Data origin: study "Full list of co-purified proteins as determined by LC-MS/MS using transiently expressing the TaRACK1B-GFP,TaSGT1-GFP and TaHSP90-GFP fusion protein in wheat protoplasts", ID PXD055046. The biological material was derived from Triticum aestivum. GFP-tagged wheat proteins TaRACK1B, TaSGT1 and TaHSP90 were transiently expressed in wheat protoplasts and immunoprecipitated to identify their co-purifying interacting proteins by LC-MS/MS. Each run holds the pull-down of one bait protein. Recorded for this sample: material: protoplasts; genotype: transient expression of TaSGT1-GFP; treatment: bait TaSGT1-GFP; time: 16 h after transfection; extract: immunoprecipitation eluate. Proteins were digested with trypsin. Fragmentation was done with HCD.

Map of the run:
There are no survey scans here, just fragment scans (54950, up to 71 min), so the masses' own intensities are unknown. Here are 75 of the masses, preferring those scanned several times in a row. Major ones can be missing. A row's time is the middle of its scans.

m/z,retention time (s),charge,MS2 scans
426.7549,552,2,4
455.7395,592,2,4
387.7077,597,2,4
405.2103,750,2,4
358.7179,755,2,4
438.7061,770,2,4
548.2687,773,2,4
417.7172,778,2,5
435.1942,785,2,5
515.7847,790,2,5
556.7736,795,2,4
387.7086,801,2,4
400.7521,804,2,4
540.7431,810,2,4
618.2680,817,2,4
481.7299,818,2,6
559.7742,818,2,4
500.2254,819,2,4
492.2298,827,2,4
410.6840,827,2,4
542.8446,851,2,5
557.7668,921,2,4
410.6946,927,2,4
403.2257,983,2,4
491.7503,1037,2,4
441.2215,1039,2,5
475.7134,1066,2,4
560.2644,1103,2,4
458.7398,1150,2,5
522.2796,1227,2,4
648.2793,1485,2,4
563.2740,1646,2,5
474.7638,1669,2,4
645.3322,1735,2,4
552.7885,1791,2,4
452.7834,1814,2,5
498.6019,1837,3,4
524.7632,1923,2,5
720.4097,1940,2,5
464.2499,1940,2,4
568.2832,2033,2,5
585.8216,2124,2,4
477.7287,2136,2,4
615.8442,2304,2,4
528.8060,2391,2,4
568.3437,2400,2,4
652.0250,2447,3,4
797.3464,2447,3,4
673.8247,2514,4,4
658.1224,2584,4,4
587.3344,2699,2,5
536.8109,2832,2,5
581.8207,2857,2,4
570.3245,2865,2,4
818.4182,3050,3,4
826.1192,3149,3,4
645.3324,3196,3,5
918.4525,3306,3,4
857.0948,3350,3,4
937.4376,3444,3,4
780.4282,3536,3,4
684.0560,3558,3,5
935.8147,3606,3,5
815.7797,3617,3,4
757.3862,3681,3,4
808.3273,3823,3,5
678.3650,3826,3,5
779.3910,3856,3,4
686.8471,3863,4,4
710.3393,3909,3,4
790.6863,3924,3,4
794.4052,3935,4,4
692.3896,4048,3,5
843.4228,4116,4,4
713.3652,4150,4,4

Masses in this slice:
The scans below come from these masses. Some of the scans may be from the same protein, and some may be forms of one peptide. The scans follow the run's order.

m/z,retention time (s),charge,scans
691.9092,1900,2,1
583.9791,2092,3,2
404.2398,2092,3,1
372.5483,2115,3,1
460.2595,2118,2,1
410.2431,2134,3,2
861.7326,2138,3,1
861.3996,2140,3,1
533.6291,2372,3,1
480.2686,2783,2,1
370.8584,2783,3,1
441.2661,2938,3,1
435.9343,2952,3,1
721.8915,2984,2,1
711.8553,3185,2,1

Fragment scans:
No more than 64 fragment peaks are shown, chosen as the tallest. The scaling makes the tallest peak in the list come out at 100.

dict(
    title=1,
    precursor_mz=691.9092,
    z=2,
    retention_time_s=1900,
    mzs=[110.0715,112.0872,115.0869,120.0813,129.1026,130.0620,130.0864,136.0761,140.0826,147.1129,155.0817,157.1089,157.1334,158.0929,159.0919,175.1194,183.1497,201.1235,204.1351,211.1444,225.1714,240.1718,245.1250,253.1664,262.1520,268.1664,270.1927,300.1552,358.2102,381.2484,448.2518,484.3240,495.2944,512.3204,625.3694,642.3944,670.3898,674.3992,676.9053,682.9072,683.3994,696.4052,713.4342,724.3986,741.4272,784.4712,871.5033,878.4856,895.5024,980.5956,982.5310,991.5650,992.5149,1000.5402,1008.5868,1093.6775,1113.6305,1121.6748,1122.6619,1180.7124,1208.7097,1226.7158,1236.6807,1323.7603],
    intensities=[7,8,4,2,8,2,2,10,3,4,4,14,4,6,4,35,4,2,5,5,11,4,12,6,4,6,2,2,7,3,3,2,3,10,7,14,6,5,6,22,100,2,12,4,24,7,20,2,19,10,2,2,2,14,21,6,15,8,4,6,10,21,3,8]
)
Annotation: none
Peptide: unknown

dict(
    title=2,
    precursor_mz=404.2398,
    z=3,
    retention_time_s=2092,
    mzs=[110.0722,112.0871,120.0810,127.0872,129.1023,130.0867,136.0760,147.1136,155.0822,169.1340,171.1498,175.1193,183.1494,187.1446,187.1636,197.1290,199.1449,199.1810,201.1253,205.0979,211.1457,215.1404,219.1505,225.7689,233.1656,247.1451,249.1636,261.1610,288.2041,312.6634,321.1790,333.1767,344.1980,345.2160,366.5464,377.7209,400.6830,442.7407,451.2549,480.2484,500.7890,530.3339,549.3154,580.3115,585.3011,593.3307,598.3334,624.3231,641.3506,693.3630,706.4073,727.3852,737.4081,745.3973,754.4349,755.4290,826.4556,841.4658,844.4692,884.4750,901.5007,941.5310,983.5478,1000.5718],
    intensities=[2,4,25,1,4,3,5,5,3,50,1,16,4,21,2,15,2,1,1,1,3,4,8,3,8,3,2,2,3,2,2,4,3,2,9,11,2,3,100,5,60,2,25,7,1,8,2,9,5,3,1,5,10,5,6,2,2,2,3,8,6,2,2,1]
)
Annotation:
m/z 112.0871: Imm-R-NH3
m/z 120.0810: Imm-F
m/z 169.1340: PV-CO internal
m/z 175.1193: y1
m/z 183.1494: a2
m/z 197.1290: PV internal
m/z 211.1457: b2
m/z 219.1505: VF-CO internal
m/z 233.1656: FL-CO internal
m/z 247.1451: VF internal
m/z 261.1610: FL internal
m/z 312.6634: y6-NH3++
m/z 321.1790: y6++
m/z 344.1980: PVF internal
m/z 366.5464: y10+++
m/z 377.7209: y7++
m/z 442.7407: y8-NH3++
m/z 451.2549: y8++
m/z 500.7890: y9++
m/z 549.3154: y10++
m/z 624.3231: y6-NH3
m/z 641.3506: y6
m/z 737.4081: y7-NH3
m/z 754.4349: y7
m/z 884.4750: y8-NH3
m/z 901.5007: y8
m/z 983.5478: y9-NH3
m/z 1000.5718: y9
Peptide: LPVFLD[-18.0106]GGVRR
Certainty: 45%
Also possible: IPVFLD[-18.0106]GGVRR (confidence 45%)
The I/L forms fit the peaks equally well.
Source protein: (S)-2-hydroxy-acid oxidase (LOC123044949, A0A3B6C505)

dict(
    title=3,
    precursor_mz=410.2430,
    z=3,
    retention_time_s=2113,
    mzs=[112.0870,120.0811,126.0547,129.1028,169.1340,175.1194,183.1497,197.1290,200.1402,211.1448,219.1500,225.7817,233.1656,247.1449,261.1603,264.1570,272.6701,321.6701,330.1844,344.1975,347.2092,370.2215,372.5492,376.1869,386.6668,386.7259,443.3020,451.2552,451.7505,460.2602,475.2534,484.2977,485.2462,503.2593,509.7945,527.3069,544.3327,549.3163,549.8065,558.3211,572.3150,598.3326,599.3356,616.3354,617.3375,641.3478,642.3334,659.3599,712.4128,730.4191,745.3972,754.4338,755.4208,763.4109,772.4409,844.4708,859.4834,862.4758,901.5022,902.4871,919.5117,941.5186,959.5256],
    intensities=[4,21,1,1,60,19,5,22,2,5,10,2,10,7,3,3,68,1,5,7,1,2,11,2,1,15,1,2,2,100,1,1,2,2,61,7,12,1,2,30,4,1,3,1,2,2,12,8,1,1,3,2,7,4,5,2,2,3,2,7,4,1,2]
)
Annotation:
m/z 112.0870: Imm-R-NH3
m/z 120.0811: Imm-F
m/z 169.1340: PV-CO internal
m/z 175.1194: y1
m/z 183.1497: a2
m/z 197.1290: PV internal
m/z 211.1448: b2
m/z 219.1500: VF-CO internal
m/z 233.1656: FL-CO internal
m/z 247.1449: VF internal
m/z 261.1603: FL internal
m/z 264.1570: y5-NH3++
m/z 272.6701: y5++
m/z 321.6701: y6-NH3++
m/z 330.1844: y6++
m/z 344.1975: PVF internal
m/z 370.2215: GGVR internal
m/z 372.5492: y10+++
m/z 376.1869: FLD internal
m/z 386.7259: y7++
m/z 451.2552: y8-H2O++
m/z 451.7505: y8-NH3++
m/z 460.2602: y8++
m/z 475.2534: VFLD internal
m/z 509.7945: y9++
m/z 527.3069: y5-NH3
m/z 544.3327: y5
m/z 549.3163: y10-H2O++
m/z 549.8065: y10-NH3++
m/z 558.3211: y10++
m/z 641.3478: y6-H2O
m/z 642.3334: y6-NH3
m/z 659.3599: y6
m/z 754.4338: y7-H2O
m/z 755.4208: y7-NH3
m/z 772.4409: y7
m/z 901.5022: y8-H2O
m/z 902.4871: y8-NH3
m/z 919.5117: y8
Peptide: IPVFLDGGVRR
Certainty: 75%
Also possible: LPVFLDGGVRR (confidence 20%)
The I/L forms fit the peaks equally well.
Source protein: (S)-2-hydroxy-acid oxidase (LOC123044949, A0A3B6C505)

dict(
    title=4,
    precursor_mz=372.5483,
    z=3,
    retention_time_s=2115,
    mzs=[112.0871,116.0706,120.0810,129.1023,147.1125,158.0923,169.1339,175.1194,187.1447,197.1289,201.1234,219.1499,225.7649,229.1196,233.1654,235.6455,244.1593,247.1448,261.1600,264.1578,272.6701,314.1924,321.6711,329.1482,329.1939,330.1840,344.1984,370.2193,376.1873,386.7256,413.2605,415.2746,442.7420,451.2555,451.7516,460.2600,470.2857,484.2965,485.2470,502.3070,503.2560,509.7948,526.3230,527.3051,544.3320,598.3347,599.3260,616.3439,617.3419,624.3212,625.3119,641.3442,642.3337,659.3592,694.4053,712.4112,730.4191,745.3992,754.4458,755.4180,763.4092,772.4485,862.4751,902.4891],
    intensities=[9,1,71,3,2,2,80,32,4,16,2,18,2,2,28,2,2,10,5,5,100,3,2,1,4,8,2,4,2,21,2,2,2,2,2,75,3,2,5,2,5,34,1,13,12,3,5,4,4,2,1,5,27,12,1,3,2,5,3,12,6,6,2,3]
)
Annotation:
m/z 112.0871: Imm-R-NH3
m/z 120.0810: Imm-F
m/z 158.0923: y1-NH3
m/z 169.1339: a2
m/z 175.1194: y1
m/z 197.1289: b2
m/z 201.1234: LD-CO internal
m/z 219.1499: VF-CO internal
m/z 229.1196: LD internal
m/z 233.1654: FL-CO internal
m/z 235.6455: y4-NH3++
m/z 244.1593: y4++
m/z 247.1448: VF internal
m/z 261.1600: FL internal
m/z 264.1578: y5-NH3++
m/z 272.6701: y5++
m/z 314.1924: y2-NH3
m/z 321.6711: y6-NH3++
m/z 329.1482: DGGV internal
m/z 330.1840: y6++
m/z 344.1984: b3
m/z 370.2193: GGVR internal
m/z 376.1873: FLD internal
m/z 386.7256: y7++
m/z 413.2605: y3-NH3
m/z 451.2555: y8-H2O++
m/z 451.7516: y8-NH3++
m/z 460.2600: y8++
m/z 470.2857: y4-NH3
m/z 509.7948: y9++
m/z 527.3051: y5-NH3
m/z 544.3320: y5
m/z 641.3442: y6-H2O
m/z 642.3337: y6-NH3
m/z 659.3592: y6
m/z 755.4180: y7-NH3
m/z 772.4485: y7
m/z 902.4891: y8-NH3
Peptide: PVFLDGGVRR
Certainty: 99%
Source protein: (S)-2-hydroxy-acid oxidase (LOC123044949, A0A3B6C505)

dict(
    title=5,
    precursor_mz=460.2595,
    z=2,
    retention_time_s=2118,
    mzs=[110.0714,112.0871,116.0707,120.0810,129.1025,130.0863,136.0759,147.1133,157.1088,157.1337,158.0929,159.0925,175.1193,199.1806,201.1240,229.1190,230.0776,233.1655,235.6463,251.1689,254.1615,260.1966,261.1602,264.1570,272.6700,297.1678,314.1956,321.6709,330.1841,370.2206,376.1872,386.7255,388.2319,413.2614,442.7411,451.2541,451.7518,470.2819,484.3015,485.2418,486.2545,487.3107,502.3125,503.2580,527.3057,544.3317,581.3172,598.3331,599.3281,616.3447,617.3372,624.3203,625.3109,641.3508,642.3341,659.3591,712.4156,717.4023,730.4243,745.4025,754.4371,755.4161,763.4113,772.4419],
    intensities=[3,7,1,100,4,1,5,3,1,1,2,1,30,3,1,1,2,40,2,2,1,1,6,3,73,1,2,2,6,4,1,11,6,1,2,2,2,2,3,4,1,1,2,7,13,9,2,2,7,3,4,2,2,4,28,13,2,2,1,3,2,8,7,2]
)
Compared with scan 4, this peptide measures about 196.12 Da lighter. Shared peaks include scan 4's y1, y5, y5++, y6, y6++, y7 and y7++.
Annotation:
m/z 112.0871: Imm-R-NH3
m/z 120.0810: Imm-F
m/z 157.1088: y1-H2O
m/z 158.0929: y1-NH3
m/z 175.1193: y1
m/z 201.1240: LD-CO internal
m/z 229.1190: LD internal
m/z 230.0776: DGG internal
m/z 233.1655: a2
m/z 235.6463: y4-NH3++
m/z 261.1602: b2
m/z 264.1570: y5-NH3++
m/z 272.6700: y5++
m/z 314.1956: y2-NH3
m/z 321.6709: y6-NH3++
m/z 330.1841: y6++
m/z 370.2206: GGVR internal
m/z 376.1872: b3
m/z 386.7255: y7++
m/z 413.2614: y3-NH3
m/z 451.2541: parent-H2O++
m/z 451.7518: parent-H2O++ isotope
m/z 470.2819: y4-NH3
m/z 487.3107: y4
m/z 527.3057: y5-NH3
m/z 544.3317: y5
m/z 641.3508: y6-H2O
m/z 642.3341: y6-NH3
m/z 659.3591: y6
m/z 717.4023: a7
m/z 745.4025: b7
m/z 754.4371: y7-H2O
m/z 755.4161: y7-NH3
m/z 772.4419: y7
Peptide: FLDGGVRR
Certainty: 99%
Source protein: (S)-2-hydroxy-acid oxidase (LOC123044949, A0A3B6C505)

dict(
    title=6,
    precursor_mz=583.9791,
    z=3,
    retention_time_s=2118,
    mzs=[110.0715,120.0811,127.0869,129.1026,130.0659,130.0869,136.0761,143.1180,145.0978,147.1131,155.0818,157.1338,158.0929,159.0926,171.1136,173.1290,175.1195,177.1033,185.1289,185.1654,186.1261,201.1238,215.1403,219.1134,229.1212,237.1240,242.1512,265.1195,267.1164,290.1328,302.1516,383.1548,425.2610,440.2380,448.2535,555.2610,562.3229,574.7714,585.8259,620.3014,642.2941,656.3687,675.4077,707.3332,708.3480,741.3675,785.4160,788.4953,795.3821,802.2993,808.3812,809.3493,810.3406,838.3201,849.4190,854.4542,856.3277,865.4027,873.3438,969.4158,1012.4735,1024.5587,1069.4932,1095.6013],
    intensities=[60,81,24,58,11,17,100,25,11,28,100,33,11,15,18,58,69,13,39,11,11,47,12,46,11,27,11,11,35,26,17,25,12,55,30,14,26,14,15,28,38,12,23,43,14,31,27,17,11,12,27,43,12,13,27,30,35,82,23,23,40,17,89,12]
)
Annotation:
m/z 110.0715: Imm-H
m/z 157.1338: a2
m/z 158.0929: y1-NH3
m/z 175.1195: y1
m/z 185.1289: b2
m/z 242.1512: AGI internal
m/z 440.2380: y4
m/z 555.2610: y5
m/z 642.2941: y6
m/z 741.3675: y7
m/z 854.4542: y8
m/z 1024.5587: y10
m/z 1095.6013: y11
Peptide: LAVENGAAGIIVSN[+0.9840]HGAR
Certainty: 99%
Source protein: (S)-2-hydroxy-acid oxidase (LOC123044949, A0A3B6C505)

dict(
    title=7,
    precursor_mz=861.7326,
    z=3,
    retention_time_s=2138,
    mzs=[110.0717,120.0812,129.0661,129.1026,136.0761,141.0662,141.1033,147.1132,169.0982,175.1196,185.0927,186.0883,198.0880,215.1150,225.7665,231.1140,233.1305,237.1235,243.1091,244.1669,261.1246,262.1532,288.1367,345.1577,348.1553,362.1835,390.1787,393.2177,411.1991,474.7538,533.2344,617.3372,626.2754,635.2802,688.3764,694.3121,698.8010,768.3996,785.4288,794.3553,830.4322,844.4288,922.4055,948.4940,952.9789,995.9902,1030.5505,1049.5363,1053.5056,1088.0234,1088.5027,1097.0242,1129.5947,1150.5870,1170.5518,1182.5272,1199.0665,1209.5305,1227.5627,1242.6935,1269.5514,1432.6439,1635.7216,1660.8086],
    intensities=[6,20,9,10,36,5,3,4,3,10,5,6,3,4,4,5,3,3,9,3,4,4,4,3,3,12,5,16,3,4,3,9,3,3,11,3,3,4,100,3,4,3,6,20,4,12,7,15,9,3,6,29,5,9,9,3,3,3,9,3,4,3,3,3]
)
Annotation:
m/z 120.0812: Imm-F
m/z 129.0661: b2
m/z 136.0761: Imm-Y
m/z 141.1033: PA-CO internal
m/z 169.0982: PA internal
m/z 175.1196: y1
m/z 186.0883: b3
m/z 215.1150: a4
m/z 233.1305: PY-CO internal
m/z 243.1091: b4
m/z 261.1246: PY internal
m/z 262.1532: y2
m/z 348.1553: PYS internal
m/z 362.1835: a5
m/z 390.1787: b5
m/z 393.2177: y7++
m/z 411.1991: PANQ internal
m/z 474.7538: y8++
m/z 617.3372: y5
m/z 626.2754: b13-H2O++
m/z 635.2802: b13++
m/z 688.3764: y6
m/z 768.3996: y7-NH3
m/z 785.4288: y7
m/z 922.4055: b10
m/z 948.4940: y8
m/z 995.9902: y17++
m/z 1049.5363: y9
m/z 1053.5056: y18++
m/z 1088.0234: y19-H2O++
m/z 1088.5027: y19-NH3++
m/z 1097.0242: y19++
m/z 1150.5870: y10
m/z 1170.5518: y20++
m/z 1182.5272: b12
m/z 1199.0665: y21++
m/z 1227.5627: y22++
m/z 1269.5514: b13
m/z 1660.8086: y14
Peptide: GAGGFSDSSRPYSYTTYPANQISR isolated at M+1
Certainty: 99%
Source protein: Uncharacterized protein (A0A3B6LRJ1)

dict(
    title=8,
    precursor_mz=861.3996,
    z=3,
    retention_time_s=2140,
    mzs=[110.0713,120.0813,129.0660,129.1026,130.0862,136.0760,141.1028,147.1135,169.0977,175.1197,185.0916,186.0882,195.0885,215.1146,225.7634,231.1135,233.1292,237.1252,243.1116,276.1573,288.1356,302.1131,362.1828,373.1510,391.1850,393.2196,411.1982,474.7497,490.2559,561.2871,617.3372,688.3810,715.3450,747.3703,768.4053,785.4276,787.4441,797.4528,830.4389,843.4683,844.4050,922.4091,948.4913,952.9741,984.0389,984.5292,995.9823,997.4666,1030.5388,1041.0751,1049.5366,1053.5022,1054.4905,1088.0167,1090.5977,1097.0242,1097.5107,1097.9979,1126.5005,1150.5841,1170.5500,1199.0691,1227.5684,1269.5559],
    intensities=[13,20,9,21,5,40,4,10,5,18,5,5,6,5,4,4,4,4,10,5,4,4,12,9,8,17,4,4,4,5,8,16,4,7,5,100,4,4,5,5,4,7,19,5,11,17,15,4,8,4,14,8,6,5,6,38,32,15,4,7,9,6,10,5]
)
Annotation:
m/z 120.0813: Imm-F
m/z 129.0660: b2
m/z 136.0760: Imm-Y
m/z 141.1028: PA-CO internal
m/z 169.0977: PA internal
m/z 175.1197: y1
m/z 186.0882: b3
m/z 215.1146: a4
m/z 243.1116: b4
m/z 393.2196: y7++
m/z 411.1982: PANQ internal
m/z 474.7497: y8++
m/z 617.3372: y5
m/z 688.3810: y6
m/z 768.4053: y7-NH3
m/z 785.4276: y7
m/z 922.4091: b10
m/z 948.4913: y8
m/z 995.9823: y17++
m/z 1049.5366: y9
m/z 1053.5022: y18++
m/z 1088.0167: y19-H2O++
m/z 1097.0242: y19++
m/z 1150.5841: y10
m/z 1170.5500: y20++
m/z 1199.0691: y21++
m/z 1227.5684: y22++
m/z 1269.5559: b13
Peptide: GAGGFSDSSRPYSYTTYPANQISR
Certainty: 99%
Source protein: Uncharacterized protein (A0A3B6LRJ1)

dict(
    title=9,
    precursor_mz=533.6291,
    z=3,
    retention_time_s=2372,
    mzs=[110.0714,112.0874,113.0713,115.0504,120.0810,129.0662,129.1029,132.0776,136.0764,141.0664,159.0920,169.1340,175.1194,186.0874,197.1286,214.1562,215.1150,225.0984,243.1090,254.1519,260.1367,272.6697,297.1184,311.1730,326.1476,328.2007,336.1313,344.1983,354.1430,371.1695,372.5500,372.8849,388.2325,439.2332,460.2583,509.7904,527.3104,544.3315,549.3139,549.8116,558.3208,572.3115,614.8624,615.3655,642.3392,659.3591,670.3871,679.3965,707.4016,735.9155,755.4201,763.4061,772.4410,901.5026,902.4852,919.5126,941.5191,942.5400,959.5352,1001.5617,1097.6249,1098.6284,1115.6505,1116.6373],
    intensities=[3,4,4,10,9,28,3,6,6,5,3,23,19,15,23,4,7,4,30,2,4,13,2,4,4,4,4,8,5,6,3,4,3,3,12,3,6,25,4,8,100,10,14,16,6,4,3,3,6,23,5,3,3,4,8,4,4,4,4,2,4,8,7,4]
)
Against scan 4, the neutral mass is about 483.24 Da heavier. Recurring here: scan 4's y1, y5, y5++, y6, y7, y8++ and y9++.
Annotation:
m/z 112.0874: Imm-R-NH3
m/z 115.0504: GG internal
m/z 120.0810: Imm-F
m/z 129.0662: b2
m/z 169.1340: PV-CO internal
m/z 175.1194: y1
m/z 186.0874: b3
m/z 197.1286: PV internal
m/z 215.1150: a4
m/z 225.0984: b4-H2O
m/z 243.1090: b4
m/z 272.6697: y5++
m/z 344.1983: PVF internal
m/z 354.1430: b5-NH3
m/z 371.1695: b5
m/z 460.2583: y8++
m/z 509.7904: y9++
m/z 527.3104: y5-NH3
m/z 544.3315: y5
m/z 549.3139: y10-H2O++
m/z 549.8116: y10-NH3++
m/z 558.3208: y10++
m/z 572.3115: PVFLD internal
m/z 614.8624: y11++
m/z 615.3655: y11++ isotope
m/z 659.3591: y6
m/z 707.4016: y13++
m/z 735.9155: y14++
m/z 755.4201: y7-NH3
m/z 772.4410: y7
m/z 901.5026: y8-H2O
m/z 902.4852: y8-NH3
m/z 919.5126: y8
m/z 1001.5617: y9-NH3
m/z 1097.6249: y10-H2O
Peptide: GAGGQIPVFLDGGVRR
Certainty: 99%
Source protein: (S)-2-hydroxy-acid oxidase (LOC123044949, A0A3B6C505)

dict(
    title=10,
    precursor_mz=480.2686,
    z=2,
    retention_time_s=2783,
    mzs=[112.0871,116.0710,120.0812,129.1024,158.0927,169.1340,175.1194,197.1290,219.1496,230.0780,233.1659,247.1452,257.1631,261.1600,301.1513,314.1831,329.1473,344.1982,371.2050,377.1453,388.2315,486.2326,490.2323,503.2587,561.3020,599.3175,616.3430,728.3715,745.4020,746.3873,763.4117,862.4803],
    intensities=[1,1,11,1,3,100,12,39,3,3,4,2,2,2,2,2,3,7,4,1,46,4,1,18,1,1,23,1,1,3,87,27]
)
Against scan 4, this peptide measures about 156.10 Da lighter. The peaks in common include that scan's b2, b3 and y1. Shifted by that mass: scan 4's y5 to 388.2315 (y4 here), y6 to 503.2587 (y5 here), y7 to 616.3430 (y6 here).
Annotation:
m/z 112.0871: Imm-R-NH3
m/z 120.0812: Imm-F
m/z 158.0927: y1-NH3
m/z 169.1340: a2
m/z 175.1194: y1
m/z 197.1290: b2
m/z 219.1496: VF-CO internal
m/z 230.0780: DGG internal
m/z 233.1659: FL-CO internal
m/z 247.1452: VF internal
m/z 257.1631: y2-NH3
m/z 261.1600: FL internal
m/z 314.1831: y3-NH3
m/z 329.1473: DGGV internal
m/z 344.1982: b3
m/z 371.2050: y4-NH3
m/z 388.2315: y4
m/z 486.2326: y5-NH3
m/z 503.2587: y5
m/z 599.3175: y6-NH3
m/z 616.3430: y6
m/z 745.4020: y7-H2O
m/z 746.3873: y7-NH3
m/z 763.4117: y7
m/z 862.4803: y8
Peptide: PVFLDGGVR
Certainty: 99%
Source protein: (S)-2-hydroxy-acid oxidase (LOC123044949, A0A3B6C505)

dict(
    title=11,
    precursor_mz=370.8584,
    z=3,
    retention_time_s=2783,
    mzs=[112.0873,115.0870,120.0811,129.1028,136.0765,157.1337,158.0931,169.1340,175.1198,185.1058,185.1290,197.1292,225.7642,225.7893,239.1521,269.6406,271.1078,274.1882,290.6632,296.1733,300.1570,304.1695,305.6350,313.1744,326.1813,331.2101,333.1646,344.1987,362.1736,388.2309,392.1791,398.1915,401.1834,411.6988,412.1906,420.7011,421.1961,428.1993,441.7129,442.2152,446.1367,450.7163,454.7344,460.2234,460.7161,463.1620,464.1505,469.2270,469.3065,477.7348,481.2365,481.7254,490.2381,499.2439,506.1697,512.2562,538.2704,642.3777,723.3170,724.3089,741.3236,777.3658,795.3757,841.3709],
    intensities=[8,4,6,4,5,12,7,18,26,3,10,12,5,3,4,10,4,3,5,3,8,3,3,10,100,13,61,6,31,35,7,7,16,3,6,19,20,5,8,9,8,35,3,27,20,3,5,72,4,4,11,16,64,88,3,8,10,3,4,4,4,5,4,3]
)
Annotation:
m/z 112.0873: Imm-R-NH3
m/z 120.0811: Imm-F
m/z 158.0931: y1-NH3
m/z 175.1198: y1
m/z 271.1078: y5++
m/z 274.1882: y2
m/z 331.2101: y3
m/z 333.1646: y9+++
m/z 344.1987: PVF internal
m/z 388.2309: y4
m/z 392.1791: y7-H2O++
m/z 401.1834: y7++
m/z 441.7129: y8-H2O++
m/z 450.7163: y8++
m/z 490.2381: y9-H2O++
m/z 499.2439: y9++
Peptide: LPVFLDGGVR, carrying a calcium ion in place of two protons (+37.947 Da) at an undetermined site
Certainty: 45%
Also possible: IPVFLDGGVR with a calcium ion in place of two protons (+37.947 Da) (unlocalised) (confidence 45%)
The I/L forms fit the peaks equally well.
Source protein: (S)-2-hydroxy-acid oxidase (LOC123044949, A0A3B6C505)

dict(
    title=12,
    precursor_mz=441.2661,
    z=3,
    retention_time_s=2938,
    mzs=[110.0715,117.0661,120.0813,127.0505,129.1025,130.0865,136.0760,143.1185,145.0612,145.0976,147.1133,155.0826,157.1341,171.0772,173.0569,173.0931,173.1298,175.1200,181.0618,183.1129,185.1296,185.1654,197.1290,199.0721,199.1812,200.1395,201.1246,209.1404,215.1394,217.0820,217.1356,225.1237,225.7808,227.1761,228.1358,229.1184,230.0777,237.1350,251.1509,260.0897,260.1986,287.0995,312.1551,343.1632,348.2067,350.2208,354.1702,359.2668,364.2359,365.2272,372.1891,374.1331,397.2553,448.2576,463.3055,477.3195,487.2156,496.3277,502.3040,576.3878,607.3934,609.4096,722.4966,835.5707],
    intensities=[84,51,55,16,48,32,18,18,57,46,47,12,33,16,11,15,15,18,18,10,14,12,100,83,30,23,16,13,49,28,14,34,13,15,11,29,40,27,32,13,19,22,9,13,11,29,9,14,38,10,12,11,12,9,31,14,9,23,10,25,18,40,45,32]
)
Annotation:
m/z 110.0715: Imm-H
m/z 117.0661: a2
m/z 127.0505: b2-H2O
m/z 129.1025: y1-H2O
m/z 130.0865: y1-NH3
m/z 145.0612: b2
m/z 147.1133: y1
m/z 260.0897: b3
m/z 260.1986: y2
m/z 287.0995: GDN internal
m/z 343.1632: DNL internal
m/z 350.2208: LHV internal
m/z 359.2668: y3
m/z 364.2359: LLH internal
m/z 374.1331: b4
m/z 463.3055: LLHV internal
m/z 477.3195: LLLH internal
m/z 487.2156: b5
m/z 496.3277: y4
m/z 609.4096: y5
m/z 722.4966: y6
m/z 835.5707: y7
Peptide: SGDNLLLLHVLK
Certainty: 99%
Source protein: a variant or close relative of UspA domain-containing protein (CFC21_005907, A0A9R1DAN1)

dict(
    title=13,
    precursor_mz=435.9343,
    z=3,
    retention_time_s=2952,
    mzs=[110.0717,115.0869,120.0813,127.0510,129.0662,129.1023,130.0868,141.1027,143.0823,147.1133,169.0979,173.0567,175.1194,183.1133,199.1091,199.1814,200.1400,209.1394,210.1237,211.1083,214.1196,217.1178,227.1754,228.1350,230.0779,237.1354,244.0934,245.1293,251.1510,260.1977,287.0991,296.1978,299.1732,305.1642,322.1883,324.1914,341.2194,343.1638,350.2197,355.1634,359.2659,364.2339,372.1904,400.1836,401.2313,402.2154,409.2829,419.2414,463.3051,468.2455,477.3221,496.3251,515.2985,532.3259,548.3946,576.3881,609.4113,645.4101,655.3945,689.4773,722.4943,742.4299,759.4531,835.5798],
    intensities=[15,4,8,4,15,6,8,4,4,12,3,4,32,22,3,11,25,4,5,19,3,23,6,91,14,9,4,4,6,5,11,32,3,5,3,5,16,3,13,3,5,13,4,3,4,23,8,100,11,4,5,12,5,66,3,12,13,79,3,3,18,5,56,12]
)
Annotation:
m/z 110.0717: Imm-H
m/z 129.0662: b2
m/z 129.1023: y1-H2O
m/z 130.0868: y1-NH3
m/z 147.1133: y1
m/z 244.0934: b3
m/z 260.1977: y2
m/z 359.2659: y3
m/z 496.3251: y4
m/z 609.4113: y5
m/z 722.4943: y6
m/z 835.5798: y7
Peptide: AGDNLLLLHVLK
Certainty: 90%
Source protein: UspA domain-containing protein (CFC21_005907, A0A9R1DAN1)

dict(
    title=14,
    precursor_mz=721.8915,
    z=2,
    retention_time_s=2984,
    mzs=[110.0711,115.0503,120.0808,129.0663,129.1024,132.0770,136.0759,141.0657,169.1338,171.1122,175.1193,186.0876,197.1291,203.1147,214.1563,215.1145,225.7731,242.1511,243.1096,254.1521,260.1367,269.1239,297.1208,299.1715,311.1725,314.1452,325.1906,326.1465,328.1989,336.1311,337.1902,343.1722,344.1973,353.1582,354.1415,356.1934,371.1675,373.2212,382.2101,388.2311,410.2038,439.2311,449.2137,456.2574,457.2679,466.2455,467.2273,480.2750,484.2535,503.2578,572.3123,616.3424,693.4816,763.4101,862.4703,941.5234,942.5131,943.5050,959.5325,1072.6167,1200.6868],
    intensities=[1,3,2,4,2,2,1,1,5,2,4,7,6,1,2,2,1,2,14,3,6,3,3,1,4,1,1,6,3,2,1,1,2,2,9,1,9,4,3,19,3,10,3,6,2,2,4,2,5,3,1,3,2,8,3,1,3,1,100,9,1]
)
Relative to scan 9, the neutral mass is about 156.10 Da lighter. Recurring here: scan 9's b2, b3, b4, b5 and y1. Moved by the same mass, divided by the ion's charge: that scan's y5 to 388.2311 (y4 here), y6 to 503.2578 (y5 here), y7 to 616.3424 (y6 here), y8 to 763.4101 (y7 here), y8++ to 382.2101 (y7++ here).
Annotation:
m/z 115.0503: GG internal
m/z 120.0808: Imm-F
m/z 129.0663: b2
m/z 169.1338: PV-CO internal
m/z 175.1193: y1
m/z 186.0876: b3
m/z 197.1291: PV internal
m/z 214.1563: QI-CO internal
m/z 215.1145: a4
m/z 242.1511: QI internal
m/z 243.1096: b4
m/z 299.1715: GQI internal
m/z 314.1452: AGGQ internal
m/z 343.1722: a5
m/z 344.1973: PVF internal
m/z 353.1582: b5-H2O
m/z 354.1415: b5-NH3
m/z 356.1934: GGQI internal
m/z 371.1675: b5
m/z 382.2101: y7++
m/z 388.2311: y4
m/z 456.2574: a6
m/z 466.2455: b6-H2O
m/z 467.2273: b6-NH3
m/z 480.2750: y9++
m/z 484.2535: b6
m/z 503.2578: y5
m/z 572.3123: PVFLD internal
m/z 616.3424: y6
m/z 763.4101: y7
m/z 941.5234: y9-H2O
m/z 942.5131: y9-NH3
m/z 959.5325: y9
m/z 1072.6167: y10
m/z 1200.6868: y11
Peptide: GAGGQIPVFLDGGVR
Certainty: 99%
Source protein: (S)-2-hydroxy-acid oxidase (LOC123044949, A0A3B6C505)

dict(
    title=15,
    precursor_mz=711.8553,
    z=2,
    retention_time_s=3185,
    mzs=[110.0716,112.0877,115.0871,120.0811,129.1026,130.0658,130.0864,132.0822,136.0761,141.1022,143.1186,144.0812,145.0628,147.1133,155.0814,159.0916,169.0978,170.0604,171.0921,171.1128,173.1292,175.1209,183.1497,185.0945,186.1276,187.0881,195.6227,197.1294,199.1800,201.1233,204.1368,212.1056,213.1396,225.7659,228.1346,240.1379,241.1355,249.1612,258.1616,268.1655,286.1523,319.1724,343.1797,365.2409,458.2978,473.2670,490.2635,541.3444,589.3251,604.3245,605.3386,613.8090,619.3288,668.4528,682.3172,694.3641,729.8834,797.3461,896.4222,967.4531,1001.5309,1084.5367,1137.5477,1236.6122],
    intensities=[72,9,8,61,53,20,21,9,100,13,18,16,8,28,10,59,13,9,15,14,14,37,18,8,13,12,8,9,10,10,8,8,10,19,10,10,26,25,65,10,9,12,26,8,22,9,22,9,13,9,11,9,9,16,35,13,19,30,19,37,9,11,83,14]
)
Annotation:
m/z 112.0877: Imm-R-NH3
m/z 120.0811: Imm-F
m/z 159.0916: Imm-W
m/z 175.1209: y1
m/z 258.1616: a2
m/z 286.1523: b2
m/z 319.1724: y3
m/z 343.1797: b3
m/z 682.3172: y6
m/z 797.3461: y7
m/z 896.4222: y8
m/z 967.4531: y9
m/z 1137.5477: y11
m/z 1236.6122: y12
Peptide: WVGLAVDFSEGSR
Certainty: 99%
Source protein: UspA domain-containing protein (CFC21_005907, A0A9R1DAN1)

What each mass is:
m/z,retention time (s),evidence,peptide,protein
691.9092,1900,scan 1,unlabelled,-
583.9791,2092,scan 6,LAVENGAAGIIVSN[+0.9840]HGAR,(S)-2-hydroxy-acid oxidase (A0A3B6C505)
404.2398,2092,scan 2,LPVFLD[-18.0106]GGVRR (I or L uncertain),(S)-2-hydroxy-acid oxidase (A0A3B6C505)
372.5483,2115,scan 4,PVFLDGGVRR,(S)-2-hydroxy-acid oxidase (A0A3B6C505)
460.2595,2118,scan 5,FLDGGVRR,(S)-2-hydroxy-acid oxidase (A0A3B6C505)
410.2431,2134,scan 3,IPVFLDGGVRR (I or L uncertain),(S)-2-hydroxy-acid oxidase (A0A3B6C505)
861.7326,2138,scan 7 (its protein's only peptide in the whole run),GAGGFSDSSRPYSYTTYPANQISR isolated at M+1,Uncharacterized protein (A0A3B6LRJ1) (rests on one peptide)
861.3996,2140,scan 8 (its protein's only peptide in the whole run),GAGGFSDSSRPYSYTTYPANQISR,Uncharacterized protein (A0A3B6LRJ1) (rests on one peptide)
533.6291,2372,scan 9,GAGGQIPVFLDGGVRR,(S)-2-hydroxy-acid oxidase (A0A3B6C505)
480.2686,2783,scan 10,PVFLDGGVR,(S)-2-hydroxy-acid oxidase (A0A3B6C505)
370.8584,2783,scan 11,"LPVFLDGGVR, carrying a calcium ion in place of two protons (+37.947 Da) at an undetermined site (I or L uncertain)",(S)-2-hydroxy-acid oxidase (A0A3B6C505)
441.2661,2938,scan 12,SGDNLLLLHVLK,a variant or close relative of UspA domain-containing protein (A0A9R1DAN1)
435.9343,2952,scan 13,AGDNLLLLHVLK,UspA domain-containing protein (A0A9R1DAN1)
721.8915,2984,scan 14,GAGGQIPVFLDGGVR,(S)-2-hydroxy-acid oxidase (A0A3B6C505)
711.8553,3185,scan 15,WVGLAVDFSEGSR,UspA domain-containing protein (A0A9R1DAN1)

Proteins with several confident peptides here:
- Scans 2, 3, 4, 5, 6, 9, 10, 11 and 14: 9 peptides of (S)-2-hydroxy-acid oxidase (LOC123044949, A0A3B6C505). These scans cover residues 248-265 and 283-298 of its 376 residues.
- Scans 12, 13 and 15: 3 peptides of UspA domain-containing protein (CFC21_005907, A0A9R1DAN1) or of its close relatives.